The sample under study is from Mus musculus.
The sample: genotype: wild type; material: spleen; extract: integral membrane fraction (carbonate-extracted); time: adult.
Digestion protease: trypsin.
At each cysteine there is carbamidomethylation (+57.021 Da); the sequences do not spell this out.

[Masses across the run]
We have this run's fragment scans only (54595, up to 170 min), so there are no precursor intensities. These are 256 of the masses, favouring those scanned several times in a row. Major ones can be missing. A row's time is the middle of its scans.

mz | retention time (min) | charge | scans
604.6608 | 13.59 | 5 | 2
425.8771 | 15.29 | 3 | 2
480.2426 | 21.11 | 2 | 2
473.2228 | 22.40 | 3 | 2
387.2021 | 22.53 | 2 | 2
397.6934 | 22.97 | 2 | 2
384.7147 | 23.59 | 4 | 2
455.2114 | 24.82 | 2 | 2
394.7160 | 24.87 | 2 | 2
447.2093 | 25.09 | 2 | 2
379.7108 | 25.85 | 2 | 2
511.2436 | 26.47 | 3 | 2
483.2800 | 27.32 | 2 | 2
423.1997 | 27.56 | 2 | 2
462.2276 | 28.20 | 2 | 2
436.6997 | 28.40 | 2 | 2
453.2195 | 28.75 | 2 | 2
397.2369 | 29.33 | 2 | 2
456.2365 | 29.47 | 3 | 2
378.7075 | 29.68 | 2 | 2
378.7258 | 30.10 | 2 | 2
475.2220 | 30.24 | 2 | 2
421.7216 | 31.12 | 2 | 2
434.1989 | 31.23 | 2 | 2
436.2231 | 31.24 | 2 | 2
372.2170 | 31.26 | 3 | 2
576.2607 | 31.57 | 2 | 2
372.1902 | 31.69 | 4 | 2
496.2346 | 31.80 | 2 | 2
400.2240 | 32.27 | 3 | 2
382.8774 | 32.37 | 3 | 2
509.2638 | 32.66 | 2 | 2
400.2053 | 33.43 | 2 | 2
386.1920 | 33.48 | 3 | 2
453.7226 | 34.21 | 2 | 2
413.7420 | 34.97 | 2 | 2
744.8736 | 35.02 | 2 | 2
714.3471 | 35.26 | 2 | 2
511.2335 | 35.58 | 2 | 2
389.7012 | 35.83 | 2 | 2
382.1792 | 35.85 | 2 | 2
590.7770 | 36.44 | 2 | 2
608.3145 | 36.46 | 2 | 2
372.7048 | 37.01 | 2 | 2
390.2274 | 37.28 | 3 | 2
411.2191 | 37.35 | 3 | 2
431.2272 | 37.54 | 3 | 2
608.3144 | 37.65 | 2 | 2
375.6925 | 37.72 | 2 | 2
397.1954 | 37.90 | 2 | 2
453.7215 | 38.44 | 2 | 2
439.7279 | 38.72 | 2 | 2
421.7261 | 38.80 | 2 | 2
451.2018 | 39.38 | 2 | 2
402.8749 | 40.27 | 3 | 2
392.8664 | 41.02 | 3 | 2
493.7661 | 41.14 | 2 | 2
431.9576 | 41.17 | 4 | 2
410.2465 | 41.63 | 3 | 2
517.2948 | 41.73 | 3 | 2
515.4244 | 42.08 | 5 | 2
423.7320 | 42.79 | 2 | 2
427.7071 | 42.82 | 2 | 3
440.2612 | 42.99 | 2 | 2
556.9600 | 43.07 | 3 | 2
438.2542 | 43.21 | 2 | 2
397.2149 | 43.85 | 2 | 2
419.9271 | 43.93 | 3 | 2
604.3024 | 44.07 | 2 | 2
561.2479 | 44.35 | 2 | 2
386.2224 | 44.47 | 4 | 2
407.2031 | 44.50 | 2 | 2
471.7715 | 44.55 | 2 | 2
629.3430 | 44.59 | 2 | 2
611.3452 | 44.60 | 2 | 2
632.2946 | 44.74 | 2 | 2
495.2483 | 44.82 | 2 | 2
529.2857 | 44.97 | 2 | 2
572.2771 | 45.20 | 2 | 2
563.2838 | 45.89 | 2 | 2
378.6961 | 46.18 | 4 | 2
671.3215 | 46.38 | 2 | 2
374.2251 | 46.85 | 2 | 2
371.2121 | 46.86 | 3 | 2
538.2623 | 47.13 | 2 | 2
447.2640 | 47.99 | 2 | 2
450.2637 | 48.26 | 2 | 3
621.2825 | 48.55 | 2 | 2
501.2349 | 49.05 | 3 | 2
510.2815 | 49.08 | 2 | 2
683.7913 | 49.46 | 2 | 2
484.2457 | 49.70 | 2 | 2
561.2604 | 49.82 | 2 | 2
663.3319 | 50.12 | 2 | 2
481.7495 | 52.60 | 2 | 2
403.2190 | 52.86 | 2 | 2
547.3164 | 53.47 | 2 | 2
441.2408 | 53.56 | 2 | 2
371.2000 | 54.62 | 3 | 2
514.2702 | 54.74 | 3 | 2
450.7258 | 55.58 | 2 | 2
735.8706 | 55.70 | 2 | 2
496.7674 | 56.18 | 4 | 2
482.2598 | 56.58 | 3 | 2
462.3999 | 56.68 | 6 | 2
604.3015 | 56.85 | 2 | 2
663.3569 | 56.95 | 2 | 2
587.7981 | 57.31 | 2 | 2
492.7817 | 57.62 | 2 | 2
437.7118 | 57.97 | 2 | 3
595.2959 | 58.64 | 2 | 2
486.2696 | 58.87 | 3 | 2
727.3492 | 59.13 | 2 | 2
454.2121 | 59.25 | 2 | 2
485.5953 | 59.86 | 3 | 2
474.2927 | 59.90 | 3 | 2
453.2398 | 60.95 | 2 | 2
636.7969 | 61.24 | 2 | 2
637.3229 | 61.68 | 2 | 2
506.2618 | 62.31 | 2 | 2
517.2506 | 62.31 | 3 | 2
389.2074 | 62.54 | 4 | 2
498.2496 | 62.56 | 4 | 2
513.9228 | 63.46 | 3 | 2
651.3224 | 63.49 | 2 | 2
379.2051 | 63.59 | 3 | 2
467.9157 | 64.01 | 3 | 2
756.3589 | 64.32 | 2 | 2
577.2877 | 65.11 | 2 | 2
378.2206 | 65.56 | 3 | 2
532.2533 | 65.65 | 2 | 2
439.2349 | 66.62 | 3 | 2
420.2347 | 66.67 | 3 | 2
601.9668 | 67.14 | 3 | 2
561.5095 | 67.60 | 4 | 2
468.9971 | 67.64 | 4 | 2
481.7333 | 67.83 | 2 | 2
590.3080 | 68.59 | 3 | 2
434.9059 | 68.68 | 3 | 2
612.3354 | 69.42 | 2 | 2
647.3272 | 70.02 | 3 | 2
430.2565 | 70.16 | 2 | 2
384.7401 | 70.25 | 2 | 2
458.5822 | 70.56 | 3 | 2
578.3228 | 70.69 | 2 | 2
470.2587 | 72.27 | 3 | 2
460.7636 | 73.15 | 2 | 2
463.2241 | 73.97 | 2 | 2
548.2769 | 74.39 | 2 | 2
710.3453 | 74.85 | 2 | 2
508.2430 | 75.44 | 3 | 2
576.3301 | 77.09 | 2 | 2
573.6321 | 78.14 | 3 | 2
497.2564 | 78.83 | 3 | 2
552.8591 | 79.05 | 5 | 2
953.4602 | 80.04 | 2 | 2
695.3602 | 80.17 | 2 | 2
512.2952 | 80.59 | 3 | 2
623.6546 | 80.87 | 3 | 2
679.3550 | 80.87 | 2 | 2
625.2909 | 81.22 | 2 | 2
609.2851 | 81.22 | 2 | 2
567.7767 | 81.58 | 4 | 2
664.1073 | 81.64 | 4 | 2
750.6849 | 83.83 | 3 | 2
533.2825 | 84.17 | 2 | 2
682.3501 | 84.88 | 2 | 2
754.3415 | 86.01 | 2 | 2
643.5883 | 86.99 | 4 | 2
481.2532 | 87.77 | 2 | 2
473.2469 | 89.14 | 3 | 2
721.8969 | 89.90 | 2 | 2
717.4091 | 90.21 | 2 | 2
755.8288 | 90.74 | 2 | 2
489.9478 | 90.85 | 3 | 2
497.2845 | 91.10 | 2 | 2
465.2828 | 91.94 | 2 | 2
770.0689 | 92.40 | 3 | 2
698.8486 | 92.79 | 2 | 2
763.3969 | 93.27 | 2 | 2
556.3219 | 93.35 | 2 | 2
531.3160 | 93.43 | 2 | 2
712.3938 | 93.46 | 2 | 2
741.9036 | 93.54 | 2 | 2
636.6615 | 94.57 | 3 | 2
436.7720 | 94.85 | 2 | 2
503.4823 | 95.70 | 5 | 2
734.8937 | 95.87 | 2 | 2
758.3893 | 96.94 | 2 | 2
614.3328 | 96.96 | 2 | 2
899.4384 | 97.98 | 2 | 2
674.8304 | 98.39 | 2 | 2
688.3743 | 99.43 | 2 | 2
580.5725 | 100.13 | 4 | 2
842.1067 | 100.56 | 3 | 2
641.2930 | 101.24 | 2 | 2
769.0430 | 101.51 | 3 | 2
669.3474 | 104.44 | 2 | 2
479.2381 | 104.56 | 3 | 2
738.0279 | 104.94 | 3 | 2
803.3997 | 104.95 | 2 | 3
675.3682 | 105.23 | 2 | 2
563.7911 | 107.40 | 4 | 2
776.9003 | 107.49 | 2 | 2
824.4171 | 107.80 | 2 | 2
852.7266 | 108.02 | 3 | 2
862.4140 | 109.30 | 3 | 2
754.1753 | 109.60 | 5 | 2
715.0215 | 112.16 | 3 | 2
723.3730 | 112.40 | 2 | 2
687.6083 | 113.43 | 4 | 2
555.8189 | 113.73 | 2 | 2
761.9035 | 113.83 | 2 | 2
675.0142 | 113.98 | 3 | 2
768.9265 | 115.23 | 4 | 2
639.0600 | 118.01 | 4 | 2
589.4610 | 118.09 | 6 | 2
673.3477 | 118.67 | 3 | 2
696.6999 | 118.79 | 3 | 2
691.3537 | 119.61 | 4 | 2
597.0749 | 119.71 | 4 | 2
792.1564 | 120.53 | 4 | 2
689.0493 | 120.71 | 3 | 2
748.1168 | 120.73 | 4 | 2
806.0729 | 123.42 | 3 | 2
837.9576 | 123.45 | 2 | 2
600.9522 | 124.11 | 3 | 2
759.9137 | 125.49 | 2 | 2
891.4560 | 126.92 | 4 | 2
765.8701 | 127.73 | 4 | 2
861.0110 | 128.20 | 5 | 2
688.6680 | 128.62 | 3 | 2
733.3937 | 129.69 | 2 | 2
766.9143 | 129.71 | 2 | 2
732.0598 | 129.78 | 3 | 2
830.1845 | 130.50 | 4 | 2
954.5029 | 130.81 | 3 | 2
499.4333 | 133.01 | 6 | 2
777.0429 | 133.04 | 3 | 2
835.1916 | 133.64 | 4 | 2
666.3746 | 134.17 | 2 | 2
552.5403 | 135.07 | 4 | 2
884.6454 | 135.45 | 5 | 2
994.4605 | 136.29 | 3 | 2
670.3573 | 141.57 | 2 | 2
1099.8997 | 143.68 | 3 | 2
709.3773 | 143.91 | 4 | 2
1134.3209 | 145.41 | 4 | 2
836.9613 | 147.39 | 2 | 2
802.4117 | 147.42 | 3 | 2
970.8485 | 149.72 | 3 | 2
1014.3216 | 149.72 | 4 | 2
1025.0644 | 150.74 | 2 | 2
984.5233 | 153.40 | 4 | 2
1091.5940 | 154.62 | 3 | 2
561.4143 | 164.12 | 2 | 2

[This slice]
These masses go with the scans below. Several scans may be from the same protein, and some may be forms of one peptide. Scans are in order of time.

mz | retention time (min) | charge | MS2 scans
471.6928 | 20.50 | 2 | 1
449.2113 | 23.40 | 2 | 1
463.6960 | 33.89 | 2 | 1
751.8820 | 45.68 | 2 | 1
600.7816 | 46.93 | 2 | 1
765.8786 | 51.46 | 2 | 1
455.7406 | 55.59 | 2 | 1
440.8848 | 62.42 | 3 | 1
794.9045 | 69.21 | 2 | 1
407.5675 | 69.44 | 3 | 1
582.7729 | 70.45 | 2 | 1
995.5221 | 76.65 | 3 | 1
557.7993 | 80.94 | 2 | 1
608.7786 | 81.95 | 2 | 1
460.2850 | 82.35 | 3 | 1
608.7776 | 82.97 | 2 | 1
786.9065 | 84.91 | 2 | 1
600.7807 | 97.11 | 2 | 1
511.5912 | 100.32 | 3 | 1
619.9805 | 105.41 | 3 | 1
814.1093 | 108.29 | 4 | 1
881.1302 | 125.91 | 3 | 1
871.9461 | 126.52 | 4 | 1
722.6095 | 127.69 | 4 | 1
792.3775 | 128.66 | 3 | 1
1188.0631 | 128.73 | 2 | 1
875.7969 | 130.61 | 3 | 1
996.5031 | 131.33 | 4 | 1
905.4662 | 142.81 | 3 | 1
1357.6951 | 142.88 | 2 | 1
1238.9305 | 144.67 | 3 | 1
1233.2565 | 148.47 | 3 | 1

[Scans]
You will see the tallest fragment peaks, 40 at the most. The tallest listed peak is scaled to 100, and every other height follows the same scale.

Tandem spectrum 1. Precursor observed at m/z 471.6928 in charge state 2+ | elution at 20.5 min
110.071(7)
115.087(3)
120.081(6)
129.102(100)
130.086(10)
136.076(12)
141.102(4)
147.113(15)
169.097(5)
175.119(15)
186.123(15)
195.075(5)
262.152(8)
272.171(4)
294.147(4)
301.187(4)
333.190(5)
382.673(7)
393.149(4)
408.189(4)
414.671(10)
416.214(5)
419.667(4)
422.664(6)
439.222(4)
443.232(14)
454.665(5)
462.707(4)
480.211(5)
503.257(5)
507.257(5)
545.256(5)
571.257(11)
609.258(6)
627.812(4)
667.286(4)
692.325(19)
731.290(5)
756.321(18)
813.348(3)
Fragment assignments: 147.113 = y1 | 294.147 = y2 | 408.189 = y3 | 571.257 = y4 | 731.290 = y5 | 414.671 = y6^2 | 129.102 = y1-H2O | 130.086 = y1-NH3 | 507.257 = y4-CH4SO | 667.286 = y5-CH4SO | 382.673 = y6-CH4SO^2 | 195.075 = b2-NH3 | 136.076 = imm. Y
Call: NPCYNM[+15.9949]K, very strong, 99%

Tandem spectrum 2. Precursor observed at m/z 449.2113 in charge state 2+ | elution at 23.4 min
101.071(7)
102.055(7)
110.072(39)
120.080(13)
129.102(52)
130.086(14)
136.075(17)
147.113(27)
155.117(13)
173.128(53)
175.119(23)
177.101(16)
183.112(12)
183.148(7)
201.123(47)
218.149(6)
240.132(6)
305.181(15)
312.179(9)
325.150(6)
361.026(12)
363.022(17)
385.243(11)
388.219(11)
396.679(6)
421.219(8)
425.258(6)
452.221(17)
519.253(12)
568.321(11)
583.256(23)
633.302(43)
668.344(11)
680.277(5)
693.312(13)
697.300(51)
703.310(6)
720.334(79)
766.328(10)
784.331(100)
Fragment assignments: 147.113 = y1 | 218.149 = y2 | 305.181 = y3 | 452.221 = y4 | 583.256 = y5 | 697.300 = y6 | 784.331 = y7 | 201.123 = b2 | 680.277 = b6 | 129.102 = y1-H2O | 130.086 = y1-NH3 | 388.219 = y4-CH4SO | 633.302 = y6-CH4SO | 720.334 = y7-CH4SO | 766.328 = y7-H2O | 183.112 = b2-H2O | 173.128 = a2
Call: LSNMM[+15.9949]SAK, strong, 90%; or LSNM[+15.9949]MSAK, very weak, 5%

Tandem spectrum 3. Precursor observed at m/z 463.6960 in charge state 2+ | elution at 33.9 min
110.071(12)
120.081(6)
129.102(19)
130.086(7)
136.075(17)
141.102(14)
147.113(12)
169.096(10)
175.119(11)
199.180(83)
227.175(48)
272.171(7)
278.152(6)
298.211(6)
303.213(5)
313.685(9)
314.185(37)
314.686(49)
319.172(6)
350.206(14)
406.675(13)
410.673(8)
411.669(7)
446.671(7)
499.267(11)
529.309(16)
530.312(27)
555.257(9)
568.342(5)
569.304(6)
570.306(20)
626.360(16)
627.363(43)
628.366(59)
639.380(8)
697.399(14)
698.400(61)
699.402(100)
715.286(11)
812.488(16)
Relative to scan 1, this peptide measures about 15.99 Da lighter. Recurring here: scan 1's y1. Moved by the same mass, divided by the ion's charge: that scan's y2 to 278.152, y4 to 555.257, y5 to 715.286, y6^2 to 406.675.
Fragment assignments: 147.113 = y1 | 278.152 = y2 | 555.257 = y4 | 715.286 = y5 | 406.675 = y6^2 | 129.102 = y1-H2O | 130.086 = y1-NH3 | 136.075 = imm. Y
Call: NPCYNMK, strong, 90%

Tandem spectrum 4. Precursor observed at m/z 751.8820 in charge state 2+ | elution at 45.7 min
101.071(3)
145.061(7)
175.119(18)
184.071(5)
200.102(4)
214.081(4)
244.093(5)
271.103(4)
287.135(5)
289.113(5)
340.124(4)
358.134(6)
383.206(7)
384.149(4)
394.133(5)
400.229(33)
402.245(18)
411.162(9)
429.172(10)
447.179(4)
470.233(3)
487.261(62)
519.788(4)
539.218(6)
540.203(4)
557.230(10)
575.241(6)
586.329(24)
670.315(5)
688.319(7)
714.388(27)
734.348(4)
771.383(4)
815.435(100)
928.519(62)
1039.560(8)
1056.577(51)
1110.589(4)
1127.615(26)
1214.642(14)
Fragment assignments: 175.119 = y1 | 400.229 = y3 | 487.261 = y4 | 586.329 = y5 | 714.388 = y6 | 815.435 = y7 | 928.519 = y8 | 1056.577 = y9 | 1127.615 = y10 | 1214.642 = y11 | 145.061 = b2 | 289.113 = b4 | 447.179 = b6 | 575.241 = b7 | 688.319 = b8 | 383.206 = y3-NH3 | 470.233 = y4-NH3 | 1039.560 = y9-NH3 | 519.788 = y9-H2O^2 | 1110.589 = y10-NH3 | 184.071 = b3-H2O | 271.103 = b4-H2O | 358.134 = b5-H2O | 429.172 = b6-H2O | 557.230 = b7-H2O | 670.315 = b8-H2O | 200.102 = internal AQ | 287.135 = internal SAQ | 101.071 = imm. Q
Call: GSGSSAQITQVSPQR, very strong, 99%

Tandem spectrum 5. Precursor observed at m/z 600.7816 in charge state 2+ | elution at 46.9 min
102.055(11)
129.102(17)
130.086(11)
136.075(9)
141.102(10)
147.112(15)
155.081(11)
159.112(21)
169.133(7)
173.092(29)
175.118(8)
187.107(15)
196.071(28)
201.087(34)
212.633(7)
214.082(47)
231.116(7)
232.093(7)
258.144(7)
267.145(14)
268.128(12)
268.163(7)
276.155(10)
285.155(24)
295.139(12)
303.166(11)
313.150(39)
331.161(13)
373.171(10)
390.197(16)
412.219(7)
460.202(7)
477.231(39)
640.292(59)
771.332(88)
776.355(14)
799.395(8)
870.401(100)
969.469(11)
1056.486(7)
Fragment assignments: 147.112 = y1 | 276.155 = y2 | 390.197 = y3 | 477.231 = y4 | 640.292 = y5 | 771.332 = y6 | 870.401 = y7 | 969.469 = y8 | 232.093 = b3 | 331.161 = b4 | 129.102 = y1-H2O | 130.086 = y1-NH3 | 258.144 = y2-H2O | 373.171 = y3-NH3 | 460.202 = y4-NH3 | 214.082 = b3-H2O | 313.150 = b4-H2O | 412.219 = b5-H2O | 303.166 = a4 | 159.112 = internal SV-CO | 187.107 = internal SV | 231.116 = internal VM | 102.055 = imm. E | 136.075 = imm. Y
Call: GSSVVMYSNEK, very strong, 99%

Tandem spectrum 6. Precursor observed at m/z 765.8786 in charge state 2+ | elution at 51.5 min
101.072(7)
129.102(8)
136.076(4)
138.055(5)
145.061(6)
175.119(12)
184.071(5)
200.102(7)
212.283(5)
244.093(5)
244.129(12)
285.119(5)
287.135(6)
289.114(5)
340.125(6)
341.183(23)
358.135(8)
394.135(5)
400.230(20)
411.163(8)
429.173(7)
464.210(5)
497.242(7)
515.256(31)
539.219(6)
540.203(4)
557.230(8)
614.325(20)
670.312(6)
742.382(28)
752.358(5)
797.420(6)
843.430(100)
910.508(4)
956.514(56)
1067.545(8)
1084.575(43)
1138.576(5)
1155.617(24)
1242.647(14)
Relative to scan 4, this peptide measures about 27.99 Da heavier. Shared peaks include scan 4's b2, b4, y1 and y3. Moved by the same mass: scan 4's y4 to 515.256, y5 to 614.325, y6 to 742.382, y7 to 843.430, y8 to 956.514.
Fragment assignments: 175.119 = y1 | 400.230 = y3 | 515.256 = y4 | 614.325 = y5 | 742.382 = y6 | 843.430 = y7 | 956.514 = y8 | 1084.575 = y9 | 1155.617 = y10 | 1242.647 = y11 | 145.061 = b2 | 289.114 = b4 | 497.242 = y4-H2O | 1067.545 = y9-NH3 | 1138.576 = y10-NH3 | 184.071 = b3-H2O | 358.135 = b5-H2O | 429.173 = b6-H2O | 557.230 = b7-H2O | 670.312 = b8-H2O | 200.102 = internal AQ | 287.135 = internal SAQ | 101.072 = imm. Q
Call: GSGSSAQITQVS[+27.9949]PQR, strong, 90%

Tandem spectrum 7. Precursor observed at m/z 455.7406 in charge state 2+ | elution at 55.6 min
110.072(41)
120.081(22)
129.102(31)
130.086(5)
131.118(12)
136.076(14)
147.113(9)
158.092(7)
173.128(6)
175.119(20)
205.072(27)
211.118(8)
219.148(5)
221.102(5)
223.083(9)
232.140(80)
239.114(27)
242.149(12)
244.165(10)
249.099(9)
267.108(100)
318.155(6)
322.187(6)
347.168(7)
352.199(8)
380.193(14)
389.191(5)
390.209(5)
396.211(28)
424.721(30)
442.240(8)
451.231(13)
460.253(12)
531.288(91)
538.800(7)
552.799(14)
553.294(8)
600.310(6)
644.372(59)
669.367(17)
Fragment assignments: 175.119 = y1 | 232.140 = y2 | 347.168 = y3 | 460.253 = y4 | 531.288 = y5 | 644.372 = y6 | 267.108 = b2 | 380.193 = b3 | 451.231 = b4 | 158.092 = y1-NH3 | 442.240 = y4-H2O | 249.099 = b2-H2O | 239.114 = a2 | 352.199 = a3 | 322.187 = internal HIA | 110.072 = imm. H
Call: [+27.9949]-THIALDGR, strong, 85%

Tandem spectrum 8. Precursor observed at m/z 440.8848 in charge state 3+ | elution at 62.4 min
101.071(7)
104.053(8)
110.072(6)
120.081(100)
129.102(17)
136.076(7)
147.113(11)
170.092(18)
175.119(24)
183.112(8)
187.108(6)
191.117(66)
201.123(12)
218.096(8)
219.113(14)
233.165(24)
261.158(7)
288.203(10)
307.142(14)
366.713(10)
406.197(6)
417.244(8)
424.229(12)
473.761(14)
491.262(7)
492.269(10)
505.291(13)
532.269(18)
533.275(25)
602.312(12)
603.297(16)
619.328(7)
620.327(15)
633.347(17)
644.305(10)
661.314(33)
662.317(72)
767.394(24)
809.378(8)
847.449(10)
Fragment assignments: 175.119 = y1 | 505.291 = y4 | 633.347 = y5 | 366.713 = y6^2 | 847.449 = y7 | 424.229 = y7^2 | 473.761 = y8^2 | 218.096 = a2 | 101.071 = imm. Q | 104.053 = imm. M
Call: NMEVDVQAMKR, very strong, 99%

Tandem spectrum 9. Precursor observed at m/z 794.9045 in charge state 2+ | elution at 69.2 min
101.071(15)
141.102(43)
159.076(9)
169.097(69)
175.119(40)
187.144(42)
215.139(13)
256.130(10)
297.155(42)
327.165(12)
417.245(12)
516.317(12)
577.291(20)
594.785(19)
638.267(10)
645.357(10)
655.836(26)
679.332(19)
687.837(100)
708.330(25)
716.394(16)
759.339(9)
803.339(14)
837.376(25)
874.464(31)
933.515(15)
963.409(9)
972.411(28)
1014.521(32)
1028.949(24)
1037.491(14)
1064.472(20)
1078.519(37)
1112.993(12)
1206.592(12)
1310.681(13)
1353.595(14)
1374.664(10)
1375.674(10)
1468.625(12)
Fragment assignments: 175.119 = y1 | 417.245 = y3 | 516.317 = y4 | 645.357 = y5 | 716.394 = y6 | 874.464 = y8 | 1078.519 = y10 | 1374.664 = y13 | 687.837 = y13^2 | 215.139 = b2 | 1014.521 = y10-CH4SO | 594.785 = y11-H2O^2 | 655.836 = y13-CH4SO^2 | 187.144 = a2 | 141.102 = internal PA-CO | 169.097 = internal PA | 297.155 = internal PAQ | 101.071 = imm. Q | 1375.674 = y13 isotope
Call: TLPAQGM[+15.9949]GTAEVLER, very strong, 99%
Probable co-eluting peptide: ASPALGSGHHDGSGDSLEMSSLDR (3+, m/z 795.02): 159.076 = b2 | 256.130 = b3 | 327.165 = b4 | 577.291 = y5 | 708.330 = y6 | 837.376 = y7 | 1037.491 = y9 | 1353.595 = y13 | 1468.625 = y14

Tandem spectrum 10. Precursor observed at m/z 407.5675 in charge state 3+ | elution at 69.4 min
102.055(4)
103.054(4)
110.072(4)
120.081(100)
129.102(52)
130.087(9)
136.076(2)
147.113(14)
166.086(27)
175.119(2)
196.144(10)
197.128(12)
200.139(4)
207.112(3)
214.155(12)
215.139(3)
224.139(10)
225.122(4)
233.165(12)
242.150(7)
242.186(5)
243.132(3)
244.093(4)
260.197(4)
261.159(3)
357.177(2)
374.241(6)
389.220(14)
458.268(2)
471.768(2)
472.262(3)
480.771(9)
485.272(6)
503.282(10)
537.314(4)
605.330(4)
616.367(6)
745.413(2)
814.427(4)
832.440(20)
Fragment assignments: 147.113 = y1 | 260.197 = y2 | 374.241 = y3 | 503.282 = y4 | 616.367 = y5 | 745.413 = y6 | 832.440 = y7 | 480.771 = y8^2 | 537.314 = y9^2 | 261.159 = b2 | 605.330 = b5 | 129.102 = y1-H2O | 130.087 = y1-NH3 | 242.186 = y2-H2O | 485.272 = y4-H2O | 814.427 = y7-H2O | 471.768 = y8-H2O^2 | 472.262 = y8-NH3^2 | 233.165 = a2 | 215.139 = internal EL-CO | 225.122 = internal EL-H2O | 243.132 = internal EL | 244.093 = internal EN | 357.177 = internal LEN | 102.055 = imm. E | 120.081 = imm. F
Call: FLKSELENIK, very strong, 99%

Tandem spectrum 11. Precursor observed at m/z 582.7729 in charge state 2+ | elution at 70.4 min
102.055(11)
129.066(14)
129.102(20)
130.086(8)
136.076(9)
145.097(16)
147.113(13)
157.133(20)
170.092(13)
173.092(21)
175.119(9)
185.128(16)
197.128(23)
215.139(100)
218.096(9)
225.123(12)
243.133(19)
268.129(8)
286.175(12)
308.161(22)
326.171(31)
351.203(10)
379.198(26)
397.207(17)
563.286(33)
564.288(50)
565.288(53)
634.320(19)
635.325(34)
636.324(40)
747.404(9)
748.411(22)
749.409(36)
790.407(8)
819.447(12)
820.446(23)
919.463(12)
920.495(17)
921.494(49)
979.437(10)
Fragment assignments: 147.113 = y1 | 790.407 = y7 | 919.463 = y8 | 129.102 = y1-H2O | 130.086 = y1-NH3 | 218.096 = a2 | 102.055 = imm. E
Call: NMEVDVQAMK, strong, 90%

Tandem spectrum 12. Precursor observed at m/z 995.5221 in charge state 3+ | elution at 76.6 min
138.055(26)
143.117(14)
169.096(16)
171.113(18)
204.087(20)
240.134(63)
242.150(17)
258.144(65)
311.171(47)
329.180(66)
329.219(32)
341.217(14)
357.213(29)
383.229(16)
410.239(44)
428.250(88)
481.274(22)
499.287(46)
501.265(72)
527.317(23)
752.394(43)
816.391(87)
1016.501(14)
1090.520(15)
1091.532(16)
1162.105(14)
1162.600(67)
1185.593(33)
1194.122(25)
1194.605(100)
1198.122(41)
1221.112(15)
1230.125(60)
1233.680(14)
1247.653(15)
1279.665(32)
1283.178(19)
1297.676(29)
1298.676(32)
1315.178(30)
Fragment assignments: 501.265 = y4 | 816.391 = y7 | 1016.501 = y9 | 1297.676 = y12 | 258.144 = b3 | 357.213 = b4 | 428.250 = b5 | 527.317 = b6 | 752.394 = y7-CH4SO | 1233.680 = y12-CH4SO | 1279.665 = y12-H2O | 1185.593 = y23-NH3^2 | 1221.112 = y24-NH3^2 | 169.096 = b2-H2O | 240.134 = b3-H2O | 410.239 = b5-H2O | 329.219 = a4 | 143.117 = internal AV-CO | 171.113 = internal AV | 242.150 = internal AVA | 329.180 = internal SAVA | 341.217 = internal AVAV | 383.229 = internal TPIA | 1298.676 = y12 isotope
Call: VSAVAVAPTSVHSSVGHTPIATVPAM[+15.9949]PQEK, strong, 90%

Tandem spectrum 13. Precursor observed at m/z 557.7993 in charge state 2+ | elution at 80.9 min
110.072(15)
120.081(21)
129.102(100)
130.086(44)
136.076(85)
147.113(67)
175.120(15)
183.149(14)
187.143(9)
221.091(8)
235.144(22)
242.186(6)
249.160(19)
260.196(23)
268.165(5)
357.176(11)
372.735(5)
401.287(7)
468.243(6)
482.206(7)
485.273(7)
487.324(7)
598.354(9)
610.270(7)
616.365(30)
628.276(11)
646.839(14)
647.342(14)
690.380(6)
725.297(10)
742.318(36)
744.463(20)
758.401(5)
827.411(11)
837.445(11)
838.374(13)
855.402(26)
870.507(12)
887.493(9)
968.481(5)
Fragment assignments: 147.113 = y1 | 260.196 = y2 | 487.324 = y4 | 616.365 = y5 | 744.463 = y6 | 372.735 = y6^2 | 628.276 = b5 | 742.318 = b6 | 855.402 = b7 | 968.481 = b8 | 129.102 = y1-H2O | 130.086 = y1-NH3 | 242.186 = y2-H2O | 598.354 = y5-H2O | 482.206 = b4-NH3 | 610.270 = b5-H2O | 725.297 = b6-NH3 | 838.374 = b7-NH3 | 827.411 = a7 | 357.176 = internal ENL | 468.243 = internal N[-17.0265]LKE | 485.273 = internal LKEN
Call: CN[-17.0265]LKENLLK, moderate, 75%

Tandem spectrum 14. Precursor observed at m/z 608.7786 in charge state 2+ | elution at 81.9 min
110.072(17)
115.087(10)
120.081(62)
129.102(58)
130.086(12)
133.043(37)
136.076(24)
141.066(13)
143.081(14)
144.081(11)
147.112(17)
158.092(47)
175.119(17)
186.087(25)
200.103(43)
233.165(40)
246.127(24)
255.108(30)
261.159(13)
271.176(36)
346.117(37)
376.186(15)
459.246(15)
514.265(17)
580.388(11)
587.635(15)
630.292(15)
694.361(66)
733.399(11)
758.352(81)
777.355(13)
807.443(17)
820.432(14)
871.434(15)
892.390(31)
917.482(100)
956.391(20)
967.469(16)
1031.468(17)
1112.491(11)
Fragment assignments: 147.112 = y1 | 514.265 = y4 | 758.352 = y6 | 871.434 = y7 | 1031.468 = y8 | 186.087 = b2 | 346.117 = b3 | 129.102 = y1-H2O | 130.086 = y1-NH3 | 807.443 = y7-CH4SO | 967.469 = y8-CH4SO | 158.092 = a2 | 120.081 = imm. F | 133.043 = imm. C(cam) | 136.076 = imm. Y
Call: NACLPM[+15.9949]FGYK, very strong, 99%
Probable co-eluting peptide: AAGVPSASITWR (2+, m/z 608.33): 143.081 = b2 | 175.119 = y1 | 200.103 = b3 | 733.399 = y6 | 820.432 = y7 | 917.482 = y8

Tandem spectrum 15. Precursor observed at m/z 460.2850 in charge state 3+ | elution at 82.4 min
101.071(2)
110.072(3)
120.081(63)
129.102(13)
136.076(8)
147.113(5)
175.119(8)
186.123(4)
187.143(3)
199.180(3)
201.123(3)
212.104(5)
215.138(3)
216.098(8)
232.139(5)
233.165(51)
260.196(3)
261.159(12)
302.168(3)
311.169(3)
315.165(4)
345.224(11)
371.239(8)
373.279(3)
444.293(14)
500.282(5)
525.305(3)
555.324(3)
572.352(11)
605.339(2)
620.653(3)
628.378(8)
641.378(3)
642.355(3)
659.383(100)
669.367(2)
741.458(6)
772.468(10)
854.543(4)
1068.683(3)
Fragment assignments: 175.119 = y1 | 371.239 = y3 | 186.123 = y3^2 | 500.282 = y4 | 628.378 = y5 | 741.458 = y6 | 854.543 = y7 | 1068.683 = y9 | 212.104 = b2 | 311.169 = b3 | 525.305 = b5
Call: PNVTIILKEPVR, strong, 90%

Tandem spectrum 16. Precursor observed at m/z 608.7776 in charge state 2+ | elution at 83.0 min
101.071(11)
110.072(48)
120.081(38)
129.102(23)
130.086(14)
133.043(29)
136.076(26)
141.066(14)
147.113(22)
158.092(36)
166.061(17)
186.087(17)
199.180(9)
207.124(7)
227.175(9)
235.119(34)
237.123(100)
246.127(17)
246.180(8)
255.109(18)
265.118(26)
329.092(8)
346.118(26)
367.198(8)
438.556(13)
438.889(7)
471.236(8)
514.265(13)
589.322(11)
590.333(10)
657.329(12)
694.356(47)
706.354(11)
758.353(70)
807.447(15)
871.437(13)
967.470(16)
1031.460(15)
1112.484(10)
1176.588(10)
The same precursor as scan 14. Recurring here: scan 14's b2, b3, y1, y4, y6, y7 and y8.
Fragment assignments: 147.113 = y1 | 367.198 = y3 | 514.265 = y4 | 758.353 = y6 | 871.437 = y7 | 1031.460 = y8 | 186.087 = b2 | 346.118 = b3 | 129.102 = y1-H2O | 130.086 = y1-NH3 | 694.356 = y6-CH4SO | 967.470 = y8-CH4SO | 329.092 = b3-NH3 | 158.092 = a2 | 120.081 = imm. F | 133.043 = imm. C(cam) | 136.076 = imm. Y
Call: NACLPM[+15.9949]FGYK, very strong, 99%

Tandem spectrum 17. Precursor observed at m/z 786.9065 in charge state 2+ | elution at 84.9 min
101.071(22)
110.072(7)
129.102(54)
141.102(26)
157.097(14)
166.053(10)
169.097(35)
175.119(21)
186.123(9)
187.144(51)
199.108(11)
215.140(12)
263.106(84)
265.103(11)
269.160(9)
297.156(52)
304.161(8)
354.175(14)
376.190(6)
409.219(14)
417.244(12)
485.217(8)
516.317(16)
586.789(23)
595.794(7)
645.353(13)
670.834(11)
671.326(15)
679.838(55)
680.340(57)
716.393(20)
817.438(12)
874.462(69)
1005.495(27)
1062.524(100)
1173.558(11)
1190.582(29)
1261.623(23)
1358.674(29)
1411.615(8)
Against scan 9, the neutral mass is about 16.00 Da lighter. Shared peaks include scan 9's b2, y1, y3, y4, y5, y6 and y8. Moved by the same mass, divided by the ion's charge: that scan's y10 to 1062.524, y13 to 1358.674, y13^2 to 679.838.
Fragment assignments: 175.119 = y1 | 304.161 = y2 | 417.244 = y3 | 516.317 = y4 | 645.353 = y5 | 716.393 = y6 | 817.438 = y7 | 409.219 = y7^2 | 874.462 = y8 | 1005.495 = y9 | 1062.524 = y10 | 1190.582 = y11 | 595.794 = y11^2 | 1261.623 = y12 | 1358.674 = y13 | 679.838 = y13^2 | 215.140 = b2 | 1173.558 = y11-NH3 | 586.789 = y11-H2O^2 | 670.834 = y13-H2O^2 | 671.326 = y13-NH3^2 | 187.144 = a2 | 141.102 = internal PA-CO | 169.097 = internal PA | 297.156 = internal PAQ | 354.175 = internal PAQG | 485.217 = internal PAQGM | 101.071 = imm. Q | 680.340 = y13^2 isotope
Call: TLPAQGMGTAEVLER, very strong, 99%

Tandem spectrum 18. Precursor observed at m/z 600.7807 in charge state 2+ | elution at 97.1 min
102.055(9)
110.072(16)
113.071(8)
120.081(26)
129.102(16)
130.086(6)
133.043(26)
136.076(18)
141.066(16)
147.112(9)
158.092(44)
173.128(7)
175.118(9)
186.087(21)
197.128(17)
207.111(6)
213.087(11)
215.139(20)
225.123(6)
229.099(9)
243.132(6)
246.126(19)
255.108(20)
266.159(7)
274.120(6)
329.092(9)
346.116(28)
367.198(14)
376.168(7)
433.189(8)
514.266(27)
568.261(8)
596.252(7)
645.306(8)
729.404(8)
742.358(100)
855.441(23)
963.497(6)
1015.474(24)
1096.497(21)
Against scan 16, the neutral mass is about 15.99 Da lighter. Shared peaks include scan 16's b2, b3, y1, y3 and y4. Moved by the same mass: scan 16's y6 to 742.358, y7 to 855.441, y8 to 1015.474.
Fragment assignments: 147.112 = y1 | 367.198 = y3 | 514.266 = y4 | 645.306 = y5 | 742.358 = y6 | 855.441 = y7 | 1015.474 = y8 | 186.087 = b2 | 346.116 = b3 | 129.102 = y1-H2O | 130.086 = y1-NH3 | 329.092 = b3-NH3 | 158.092 = a2 | 229.099 = internal PM | 246.126 = internal CL-CO | 274.120 = internal CL | 376.168 = internal PMF | 433.189 = internal PMFG | 596.252 = internal PMFGY | 120.081 = imm. F | 133.043 = imm. C(cam) | 136.076 = imm. Y
Call: NACLPMFGYK, very strong, 99%

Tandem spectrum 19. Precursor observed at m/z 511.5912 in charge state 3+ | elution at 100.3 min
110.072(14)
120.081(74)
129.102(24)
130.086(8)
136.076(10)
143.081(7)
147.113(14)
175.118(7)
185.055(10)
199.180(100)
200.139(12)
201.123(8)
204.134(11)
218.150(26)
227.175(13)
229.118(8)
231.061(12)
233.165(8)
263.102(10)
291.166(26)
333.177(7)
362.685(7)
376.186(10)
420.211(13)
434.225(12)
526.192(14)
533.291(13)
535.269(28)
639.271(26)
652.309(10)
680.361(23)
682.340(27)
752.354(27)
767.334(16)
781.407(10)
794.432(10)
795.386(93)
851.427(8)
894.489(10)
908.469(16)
Fragment assignments: 147.113 = y1 | 218.150 = y2 | 333.177 = y3 | 434.225 = y4 | 535.269 = y5 | 682.340 = y6 | 781.407 = y7 | 894.489 = y8 | 231.061 = b2 | 526.192 = b5 | 639.271 = b6 | 752.354 = b7 | 851.427 = b8 | 129.102 = y1-H2O | 130.086 = y1-NH3 | 200.139 = y2-H2O | 201.123 = y2-NH3 | 199.180 = internal LL-CO | 227.175 = internal LL | 110.072 = imm. H | 120.081 = imm. F
Call: N[+0.9840]DASHLLVFTTDAK, very strong, 98%

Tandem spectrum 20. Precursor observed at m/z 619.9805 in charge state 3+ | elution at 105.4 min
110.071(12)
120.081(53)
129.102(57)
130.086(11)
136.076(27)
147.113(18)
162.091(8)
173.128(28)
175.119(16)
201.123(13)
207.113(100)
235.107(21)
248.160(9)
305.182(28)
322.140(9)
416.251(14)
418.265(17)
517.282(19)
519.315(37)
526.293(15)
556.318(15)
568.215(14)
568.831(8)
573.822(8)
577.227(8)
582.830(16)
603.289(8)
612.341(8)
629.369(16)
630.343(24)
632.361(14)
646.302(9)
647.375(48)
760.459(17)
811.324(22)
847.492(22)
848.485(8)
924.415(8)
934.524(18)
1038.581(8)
Fragment assignments: 147.113 = y1 | 248.160 = y2 | 305.182 = y3 | 418.265 = y4 | 519.315 = y5 | 647.375 = y6 | 760.459 = y7 | 847.492 = y8 | 934.524 = y9 | 235.107 = b2 | 322.140 = b3 | 811.324 = b7 | 924.415 = b8 | 129.102 = y1-H2O | 130.086 = y1-NH3 | 201.123 = y4-NH3^2 | 629.369 = y6-H2O | 630.343 = y6-NH3 | 207.113 = a2 | 120.081 = imm. F
Call: SFSMKDDLSSIQTLGTK, very strong, 99%

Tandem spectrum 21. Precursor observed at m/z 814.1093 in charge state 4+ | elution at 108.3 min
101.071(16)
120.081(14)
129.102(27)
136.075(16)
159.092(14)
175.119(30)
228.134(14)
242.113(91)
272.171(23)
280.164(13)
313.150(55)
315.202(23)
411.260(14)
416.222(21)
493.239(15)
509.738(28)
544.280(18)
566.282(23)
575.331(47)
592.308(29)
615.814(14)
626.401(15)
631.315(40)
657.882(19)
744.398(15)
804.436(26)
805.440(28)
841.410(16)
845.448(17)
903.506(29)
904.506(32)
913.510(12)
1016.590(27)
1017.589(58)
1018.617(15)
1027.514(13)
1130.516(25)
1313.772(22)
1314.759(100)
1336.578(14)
Fragment assignments: 175.119 = y1 | 272.171 = y2 | 416.222 = y4 | 544.280 = y5 | 631.315 = y6 | 744.398 = y7 | 845.448 = y8 | 1336.578 = y12 | 129.102 = a2 | 242.113 = internal GSP | 101.071 = imm. Q | 159.092 = imm. W
Call: GVNSCQQCLAVSPVCAWCSDETLSQGSPR, strong, 90%

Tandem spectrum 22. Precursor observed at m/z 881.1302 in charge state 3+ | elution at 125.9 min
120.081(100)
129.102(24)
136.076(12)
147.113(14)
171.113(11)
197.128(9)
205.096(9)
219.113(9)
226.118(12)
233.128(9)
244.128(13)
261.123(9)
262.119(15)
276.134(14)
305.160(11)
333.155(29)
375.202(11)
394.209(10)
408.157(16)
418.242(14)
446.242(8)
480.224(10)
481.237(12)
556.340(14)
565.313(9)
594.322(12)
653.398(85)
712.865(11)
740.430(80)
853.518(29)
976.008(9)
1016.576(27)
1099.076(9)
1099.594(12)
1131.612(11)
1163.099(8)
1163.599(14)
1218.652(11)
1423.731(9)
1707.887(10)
Fragment assignments: 147.113 = y1 | 556.340 = y5 | 653.398 = y6 | 740.430 = y7 | 853.518 = y8 | 1016.576 = y9 | 1423.731 = y12 | 171.113 = b2 | 375.202 = b4 | 446.242 = b5 | 1131.612 = b11 | 1218.652 = b12 | 129.102 = y1-H2O | 418.242 = a5 | 197.128 = internal PV | 205.096 = internal GF | 219.113 = internal AF | 226.118 = internal PQ | 233.128 = internal PY-CO | 244.128 = internal DK | 261.123 = internal PY | 262.119 = internal GFG | 276.134 = internal FGA | 333.155 = internal GFGA | 394.209 = internal PPQA | 408.157 = internal PYM[+15.9949] | 120.081 = imm. F | 136.076 = imm. Y
Call: IGFGAFVDKPVSPYM[+15.9949]YISPPQAIK, very strong, 99%

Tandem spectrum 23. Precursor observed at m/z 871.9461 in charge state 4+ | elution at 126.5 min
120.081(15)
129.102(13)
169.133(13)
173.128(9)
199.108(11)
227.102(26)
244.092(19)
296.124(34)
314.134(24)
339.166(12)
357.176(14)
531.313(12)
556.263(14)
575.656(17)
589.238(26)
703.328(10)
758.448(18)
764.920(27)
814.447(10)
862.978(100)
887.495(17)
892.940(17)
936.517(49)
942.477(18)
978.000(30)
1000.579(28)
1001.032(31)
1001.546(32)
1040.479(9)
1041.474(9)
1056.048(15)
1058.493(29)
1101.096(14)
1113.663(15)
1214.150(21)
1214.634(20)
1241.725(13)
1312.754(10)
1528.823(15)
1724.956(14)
Fragment assignments: 531.313 = y5 | 758.448 = y7 | 887.495 = y8 | 1000.579 = y9 | 1113.663 = y10 | 1241.725 = y11 | 1312.754 = y12 | 1528.823 = y14 | 764.920 = y14^2 | 814.447 = y15^2 | 1724.956 = y16 | 862.978 = y16^2 | 575.656 = y16^3 | 936.517 = y17^2 | 1001.032 = y18^2 | 1101.096 = y20^2 | 1214.150 = y22^2 | 244.092 = b2 | 357.176 = b3 | 1058.493 = b9 | 129.102 = y1-H2O | 339.166 = b3-H2O | 1040.479 = b9-H2O | 1041.474 = b9-NH3 | 199.108 = internal PE-CO | 227.102 = internal PE | 296.124 = internal PES-H2O | 314.134 = internal PES | 556.263 = internal PESIE | 703.328 = internal PESIEF | 120.081 = imm. F
Call: ENLLKDNCAPESIEFPVSEAQILEARPLSSK, very strong, 99%

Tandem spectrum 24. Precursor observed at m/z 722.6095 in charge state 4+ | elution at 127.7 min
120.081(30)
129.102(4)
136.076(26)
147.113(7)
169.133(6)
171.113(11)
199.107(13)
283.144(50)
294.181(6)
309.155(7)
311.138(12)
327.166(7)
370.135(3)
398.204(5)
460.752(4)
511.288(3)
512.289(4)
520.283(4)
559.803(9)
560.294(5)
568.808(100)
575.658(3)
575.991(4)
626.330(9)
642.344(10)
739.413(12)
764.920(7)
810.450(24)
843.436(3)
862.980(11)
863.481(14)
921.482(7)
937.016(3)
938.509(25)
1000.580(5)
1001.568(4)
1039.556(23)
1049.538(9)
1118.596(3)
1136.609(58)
Against scan 23, the neutral mass is about 597.35 Da lighter. Recurring here: scan 23's y9, y14^2, y16^2 and y16^3.
Fragment assignments: 147.113 = y1 | 1000.580 = y9 | 764.920 = y14^2 | 862.980 = y16^2 | 575.658 = y16^3 | 129.102 = y1-H2O | 120.081 = imm. F | 575.991 = y16^3 isotope | 863.481 = y16^2 isotope
Call: DNCAPESIEFPVSEAQILEARPLSSK, weak, 60%

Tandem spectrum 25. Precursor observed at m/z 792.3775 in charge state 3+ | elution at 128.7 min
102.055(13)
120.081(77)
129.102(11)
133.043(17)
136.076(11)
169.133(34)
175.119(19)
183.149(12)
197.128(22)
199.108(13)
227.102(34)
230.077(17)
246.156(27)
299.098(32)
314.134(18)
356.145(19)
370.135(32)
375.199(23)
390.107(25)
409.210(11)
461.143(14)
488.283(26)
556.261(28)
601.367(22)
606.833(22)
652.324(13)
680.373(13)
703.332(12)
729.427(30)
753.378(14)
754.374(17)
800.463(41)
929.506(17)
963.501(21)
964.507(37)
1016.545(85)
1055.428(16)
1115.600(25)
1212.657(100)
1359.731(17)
Fragment assignments: 175.119 = y1 | 246.156 = y2 | 375.199 = y3 | 488.283 = y4 | 601.367 = y5 | 729.427 = y6 | 800.463 = y7 | 929.506 = y8 | 1016.545 = y9 | 1115.600 = y10 | 1212.657 = y11 | 606.833 = y11^2 | 1359.731 = y12 | 680.373 = y12^2 | 230.077 = b2 | 390.107 = b3 | 461.143 = b4 | 169.133 = internal PV-CO | 197.128 = internal PV | 199.108 = internal PE-CO | 227.102 = internal PE | 314.134 = internal PES | 556.261 = internal PESIE | 703.332 = internal PESIEF | 102.055 = imm. E | 120.081 = imm. F | 133.043 = imm. C(cam)
Call: DNCAPESIEFPVSEAQILEAR, very strong, 99%

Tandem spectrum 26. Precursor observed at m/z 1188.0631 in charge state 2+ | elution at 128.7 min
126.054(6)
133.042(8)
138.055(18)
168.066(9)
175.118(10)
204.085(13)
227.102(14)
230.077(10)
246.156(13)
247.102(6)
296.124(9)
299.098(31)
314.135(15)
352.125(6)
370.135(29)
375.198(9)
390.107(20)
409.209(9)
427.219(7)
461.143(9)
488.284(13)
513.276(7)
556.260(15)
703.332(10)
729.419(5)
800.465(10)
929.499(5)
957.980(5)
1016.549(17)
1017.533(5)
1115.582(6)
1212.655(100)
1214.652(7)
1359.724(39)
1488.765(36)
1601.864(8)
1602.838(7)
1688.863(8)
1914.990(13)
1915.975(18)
Same neutral mass as scan 25, in a different charge state and at about the same time. Shared peaks include scan 25's y3, y4, y6, y7, y8, y9, y11 and y12.
Fragment assignments: 175.118 = y1 | 246.156 = y2 | 375.198 = y3 | 488.284 = y4 | 729.419 = y6 | 800.465 = y7 | 929.499 = y8 | 1016.549 = y9 | 1212.655 = y11 | 1359.724 = y12 | 1488.765 = y13 | 1601.864 = y14 | 1688.863 = y15 | 1914.990 = y17 | 957.980 = y17^2 | 230.077 = b2 | 390.107 = b3 | 461.143 = b4 | 227.102 = internal PE | 296.124 = internal PES-H2O | 314.135 = internal PES | 427.219 = internal PESI | 556.260 = internal PESIE | 703.332 = internal PESIEF | 133.042 = imm. C(cam)
Call: DNCAPESIEFPVSEAQILEAR, very strong, 99%

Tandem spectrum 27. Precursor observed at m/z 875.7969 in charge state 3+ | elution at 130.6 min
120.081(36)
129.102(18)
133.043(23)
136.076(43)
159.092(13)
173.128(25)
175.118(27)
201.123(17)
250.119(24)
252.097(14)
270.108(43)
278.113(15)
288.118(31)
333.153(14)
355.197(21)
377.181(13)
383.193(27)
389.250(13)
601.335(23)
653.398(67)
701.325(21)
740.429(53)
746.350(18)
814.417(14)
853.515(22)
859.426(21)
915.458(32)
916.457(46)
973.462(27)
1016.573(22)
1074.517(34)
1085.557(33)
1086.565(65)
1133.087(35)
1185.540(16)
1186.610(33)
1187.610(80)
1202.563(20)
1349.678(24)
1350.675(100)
Compared with scan 22, the neutral mass is about 16.00 Da lighter. Recurring here: scan 22's y6, y7, y8 and y9.
Fragment assignments: 653.398 = y6 | 740.429 = y7 | 853.515 = y8 | 1016.573 = y9 | 129.102 = y1-H2O | 120.081 = imm. F | 136.076 = imm. Y
Call: IGFGAFVDKPVSPYMYISPPQAIK, weak, 60%

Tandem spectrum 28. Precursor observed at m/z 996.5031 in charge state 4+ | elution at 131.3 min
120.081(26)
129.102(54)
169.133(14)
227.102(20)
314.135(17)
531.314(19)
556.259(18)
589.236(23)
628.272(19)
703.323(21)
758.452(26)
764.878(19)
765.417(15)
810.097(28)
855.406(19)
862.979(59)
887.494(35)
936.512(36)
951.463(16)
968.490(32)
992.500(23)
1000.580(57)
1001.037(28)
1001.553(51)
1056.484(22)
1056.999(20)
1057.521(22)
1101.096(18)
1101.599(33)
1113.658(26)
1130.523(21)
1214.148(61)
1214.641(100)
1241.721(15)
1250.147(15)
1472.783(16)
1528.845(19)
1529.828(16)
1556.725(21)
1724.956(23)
Fragment assignments: 531.314 = y5 | 758.452 = y7 | 887.494 = y8 | 1000.580 = y9 | 1113.658 = y10 | 1241.721 = y11 | 1528.845 = y14 | 1724.956 = y16 | 862.979 = y16^2 | 936.512 = y17^2 | 1001.037 = y18^2 | 1101.096 = y20^2 | 1214.148 = y22^2 | 628.272 = b5 | 855.406 = b7 | 968.490 = b8 | 1556.725 = b13 | 1056.484 = b18^2 | 129.102 = y1-H2O | 951.463 = b8-NH3 | 227.102 = internal PE | 314.135 = internal PES | 556.259 = internal PESIE | 120.081 = imm. F | 1101.599 = y20^2 isotope | 1214.641 = y22^2 isotope
Call: CN[-17.0265]LKENLLKDNCAPESIEFPVSEAQILEARPLSSK, very weak, 25%; or CNLKEN[-17.0265]LLKDNCAPESIEFPVSEAQILEARPLSSK, very weak, 10%

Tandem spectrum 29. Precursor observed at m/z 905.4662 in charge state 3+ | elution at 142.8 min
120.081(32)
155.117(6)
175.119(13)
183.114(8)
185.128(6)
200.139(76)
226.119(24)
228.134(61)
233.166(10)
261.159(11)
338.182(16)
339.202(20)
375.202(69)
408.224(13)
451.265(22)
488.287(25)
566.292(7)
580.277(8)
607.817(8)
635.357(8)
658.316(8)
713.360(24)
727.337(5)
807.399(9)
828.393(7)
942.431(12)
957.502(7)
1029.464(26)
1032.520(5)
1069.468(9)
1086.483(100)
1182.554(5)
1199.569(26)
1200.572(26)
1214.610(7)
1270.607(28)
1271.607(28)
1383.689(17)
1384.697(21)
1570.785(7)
Fragment assignments: 175.119 = y1 | 338.182 = y2 | 451.265 = y3 | 566.292 = y4 | 713.360 = y5 | 828.393 = y6 | 942.431 = y7 | 1029.464 = y8 | 1086.483 = y9 | 1199.569 = y10 | 1270.607 = y11 | 1383.689 = y12 | 228.134 = b2 | 375.202 = b3 | 488.287 = b4 | 635.357 = b5 | 807.399 = b7 | 1032.520 = b9 | 1214.610 = b11-H2O | 200.139 = a2 | 185.128 = internal IA | 226.119 = internal PQ | 233.166 = internal IF-CO | 261.159 = internal IF | 339.202 = internal PQL | 120.081 = imm. F | 1200.572 = y10 isotope | 1271.607 = y11 isotope | 1384.697 = y12 isotope
Call: NIFIFGDPQLSVIALGSNDFDIYR, very strong, 99%

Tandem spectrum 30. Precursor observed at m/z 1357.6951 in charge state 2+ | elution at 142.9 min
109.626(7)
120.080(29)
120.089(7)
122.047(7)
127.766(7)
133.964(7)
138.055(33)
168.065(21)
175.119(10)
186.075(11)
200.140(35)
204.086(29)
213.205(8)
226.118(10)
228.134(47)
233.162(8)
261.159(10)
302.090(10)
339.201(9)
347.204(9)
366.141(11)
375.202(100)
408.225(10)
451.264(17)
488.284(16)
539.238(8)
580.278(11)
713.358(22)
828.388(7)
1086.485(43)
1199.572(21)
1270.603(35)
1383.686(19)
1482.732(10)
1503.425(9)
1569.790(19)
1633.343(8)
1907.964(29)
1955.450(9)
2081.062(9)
The same neutral mass as scan 29, at another charge and at about the same time. The peaks in common include scan 29's y1, y3, y5, y6, y9, y10, y11 and y12.
Fragment assignments: 175.119 = y1 | 451.264 = y3 | 713.358 = y5 | 828.388 = y6 | 1086.485 = y9 | 1199.572 = y10 | 1270.603 = y11 | 1383.686 = y12 | 1569.790 = y14 | 1907.964 = y17 | 228.134 = b2 | 375.202 = b3 | 488.284 = b4 | 200.140 = a2 | 347.204 = a3 | 226.118 = internal PQ | 261.159 = internal IF | 339.201 = internal PQL | 408.225 = internal FIF | 120.080 = imm. F
Call: NIFIFGDPQLSVIALGSNDFDIYR, very strong, 99%

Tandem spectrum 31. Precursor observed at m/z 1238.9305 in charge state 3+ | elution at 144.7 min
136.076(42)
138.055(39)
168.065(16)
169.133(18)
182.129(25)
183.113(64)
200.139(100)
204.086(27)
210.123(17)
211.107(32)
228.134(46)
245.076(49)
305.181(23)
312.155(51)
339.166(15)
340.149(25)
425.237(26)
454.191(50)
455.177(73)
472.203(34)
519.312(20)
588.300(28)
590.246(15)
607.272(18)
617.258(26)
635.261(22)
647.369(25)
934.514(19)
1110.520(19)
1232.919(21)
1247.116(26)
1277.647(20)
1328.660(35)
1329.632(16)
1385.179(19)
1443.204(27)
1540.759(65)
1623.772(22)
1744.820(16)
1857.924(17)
Relative to scan 20, this peptide measures about 1856.85 Da heavier. Shared peaks include scan 20's y3, y5, y6 and y9.
Fragment assignments: 305.181 = y3 | 519.312 = y5 | 647.369 = y6 | 934.514 = y9 | 1277.647 = y12 | 1857.924 = y17 | 1247.116 = y22^2 | 1328.660 = y23^2 | 1385.179 = y24^2 | 1540.759 = y27^2 | 228.134 = b2 | 472.203 = b4 | 635.261 = b5 | 210.123 = b2-H2O | 211.107 = b2-NH3 | 339.166 = b3-H2O | 340.149 = b3-NH3 | 454.191 = b4-H2O | 455.177 = b4-NH3 | 617.258 = b5-H2O | 200.139 = a2 | 607.272 = a5 | 1232.919 = precursor-H2O^3 | 245.076 = internal ED | 312.155 = internal PVD | 425.237 = internal PVDI | 588.300 = internal PVDIY | 136.076 = imm. Y
Call: QVEDYPVDIYYLMDLSFSMKDDLSSIQTLGTK, strong, 90%

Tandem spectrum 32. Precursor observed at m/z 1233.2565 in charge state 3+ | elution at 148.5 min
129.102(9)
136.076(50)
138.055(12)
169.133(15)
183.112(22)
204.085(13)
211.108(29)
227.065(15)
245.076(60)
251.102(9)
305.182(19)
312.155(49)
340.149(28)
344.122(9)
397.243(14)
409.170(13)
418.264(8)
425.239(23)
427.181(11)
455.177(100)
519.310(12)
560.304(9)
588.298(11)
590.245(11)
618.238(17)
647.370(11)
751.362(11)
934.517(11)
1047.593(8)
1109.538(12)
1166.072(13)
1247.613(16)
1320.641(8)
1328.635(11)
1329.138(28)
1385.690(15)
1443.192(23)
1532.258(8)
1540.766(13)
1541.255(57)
Relative to scan 31, this peptide measures about 17.02 Da lighter. Recurring here: scan 31's y3, y5, y6, y9, y23^2 and y27^2. Moved by the same mass: that scan's b2 to 211.108, b4 to 455.177, b5 to 618.238.
Fragment assignments: 305.182 = y3 | 418.264 = y4 | 519.310 = y5 | 647.370 = y6 | 934.517 = y9 | 1047.593 = y10 | 1328.635 = y23^2 | 1540.766 = y27^2 | 211.108 = b2 | 340.149 = b3 | 455.177 = b4 | 618.238 = b5 | 129.102 = y1-H2O | 1532.258 = y27-NH3^2 | 183.112 = a2 | 312.155 = a3 | 427.181 = a4 | 590.245 = a5 | 227.065 = internal ED-H2O | 245.076 = internal ED | 425.239 = internal PVDI | 588.298 = internal PVDIY | 751.362 = internal PVDIYY | 136.076 = imm. Y | 1329.138 = y23^2 isotope
Call: [-17.0265]-QVEDYPVDIYYLMDLSFSMKDDLSSIQTLGTK, strong, 90%

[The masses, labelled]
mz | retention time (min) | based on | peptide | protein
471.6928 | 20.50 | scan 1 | NPCYNM[+15.9949]K | Itgb3
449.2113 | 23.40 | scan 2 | LSNMM[+15.9949]SAK (site uncertain) | Sgpl1
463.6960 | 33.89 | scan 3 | NPCYNMK | Itgb3
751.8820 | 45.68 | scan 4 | GSGSSAQITQVSPQR | Itgb3
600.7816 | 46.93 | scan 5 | GSSVVMYSNEK | Sgpl1
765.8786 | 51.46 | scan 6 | GSGSSAQITQVS[+27.9949]PQR | Itgb3
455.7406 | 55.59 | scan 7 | [+27.9949]-THIALDGR | Itgb3
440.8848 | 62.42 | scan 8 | NMEVDVQAMKR | Sgpl1
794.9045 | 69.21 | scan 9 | TLPAQGM[+15.9949]GTAEVLER | Sgpl1
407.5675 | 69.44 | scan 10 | FLKSELENIK | Sgpl1
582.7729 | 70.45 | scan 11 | NMEVDVQAMK | Sgpl1
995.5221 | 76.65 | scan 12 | VSAVAVAPTSVHSSVGHTPIATVPAM[+15.9949]PQEK | Rrbp1
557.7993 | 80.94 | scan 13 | CN[-17.0265]LKENLLK (uncertain) | Itgb3, if the peptide is right
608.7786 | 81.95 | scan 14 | NACLPM[+15.9949]FGYK | Itgb3
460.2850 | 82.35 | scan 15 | PNVTIILKEPVR | Rrbp1
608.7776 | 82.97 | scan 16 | NACLPM[+15.9949]FGYK | Itgb3
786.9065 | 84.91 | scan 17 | TLPAQGMGTAEVLER | Sgpl1
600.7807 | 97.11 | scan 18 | NACLPMFGYK | Itgb3
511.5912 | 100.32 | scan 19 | N[+0.9840]DASHLLVFTTDAK | Itgb3
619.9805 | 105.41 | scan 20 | SFSMKDDLSSIQTLGTK | Itgb3
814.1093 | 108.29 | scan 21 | GVNSCQQCLAVSPVCAWCSDETLSQGSPR | Itgb3
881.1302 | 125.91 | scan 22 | IGFGAFVDKPVSPYM[+15.9949]YISPPQAIK | Itgb3
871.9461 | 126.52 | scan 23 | ENLLKDNCAPESIEFPVSEAQILEARPLSSK | Itgb3
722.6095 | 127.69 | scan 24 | DNCAPESIEFPVSEAQILEARPLSSK (uncertain) | Itgb3, if the peptide is right
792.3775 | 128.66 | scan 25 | DNCAPESIEFPVSEAQILEAR | Itgb3
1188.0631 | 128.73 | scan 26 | DNCAPESIEFPVSEAQILEAR | Itgb3
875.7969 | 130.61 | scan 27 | IGFGAFVDKPVSPYMYISPPQAIK (uncertain) | Itgb3, if the peptide is right
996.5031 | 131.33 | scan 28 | CN[-17.0265]LKENLLKDNCAPESIEFPVSEAQILEARPLSSK (only a guess) | Itgb3, if the peptide is right
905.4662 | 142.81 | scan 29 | NIFIFGDPQLSVIALGSNDFDIYR | Sgpl1
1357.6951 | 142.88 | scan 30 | NIFIFGDPQLSVIALGSNDFDIYR | Sgpl1
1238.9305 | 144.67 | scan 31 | QVEDYPVDIYYLMDLSFSMKDDLSSIQTLGTK | Itgb3
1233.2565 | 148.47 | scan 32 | [-17.0265]-QVEDYPVDIYYLMDLSFSMKDDLSSIQTLGTK | Itgb3

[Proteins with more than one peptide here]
- Scans 1, 3, 4, 6, 7, 14, 16, 18, 19, 20, 21, 22, 23, 25, 26, 31 and 32: 11 peptides of Integrin beta-3 (Itgb3, O54890). These scans cover residues 34-62, 67-112, 131-162, 176-216 and 265-286 of its 787 residues. Scans 13, 24, 27 and 28 may belong here too.
- Scans 2, 5, 8, 9, 10, 11, 17, 29 and 30: 7 peptides of Sphingosine-1-phosphate lyase 1 (Sgpl1, Q8R0X7). These scans cover residues 115-129, 264-274, 360-370 and 429-470 of its 568 residues.
- Scans 12 and 15: 2 peptides of Ribosome-binding protein 1 (Rrbp1, Q99PL5). These scans cover residues 90-131 of its 1605 residues.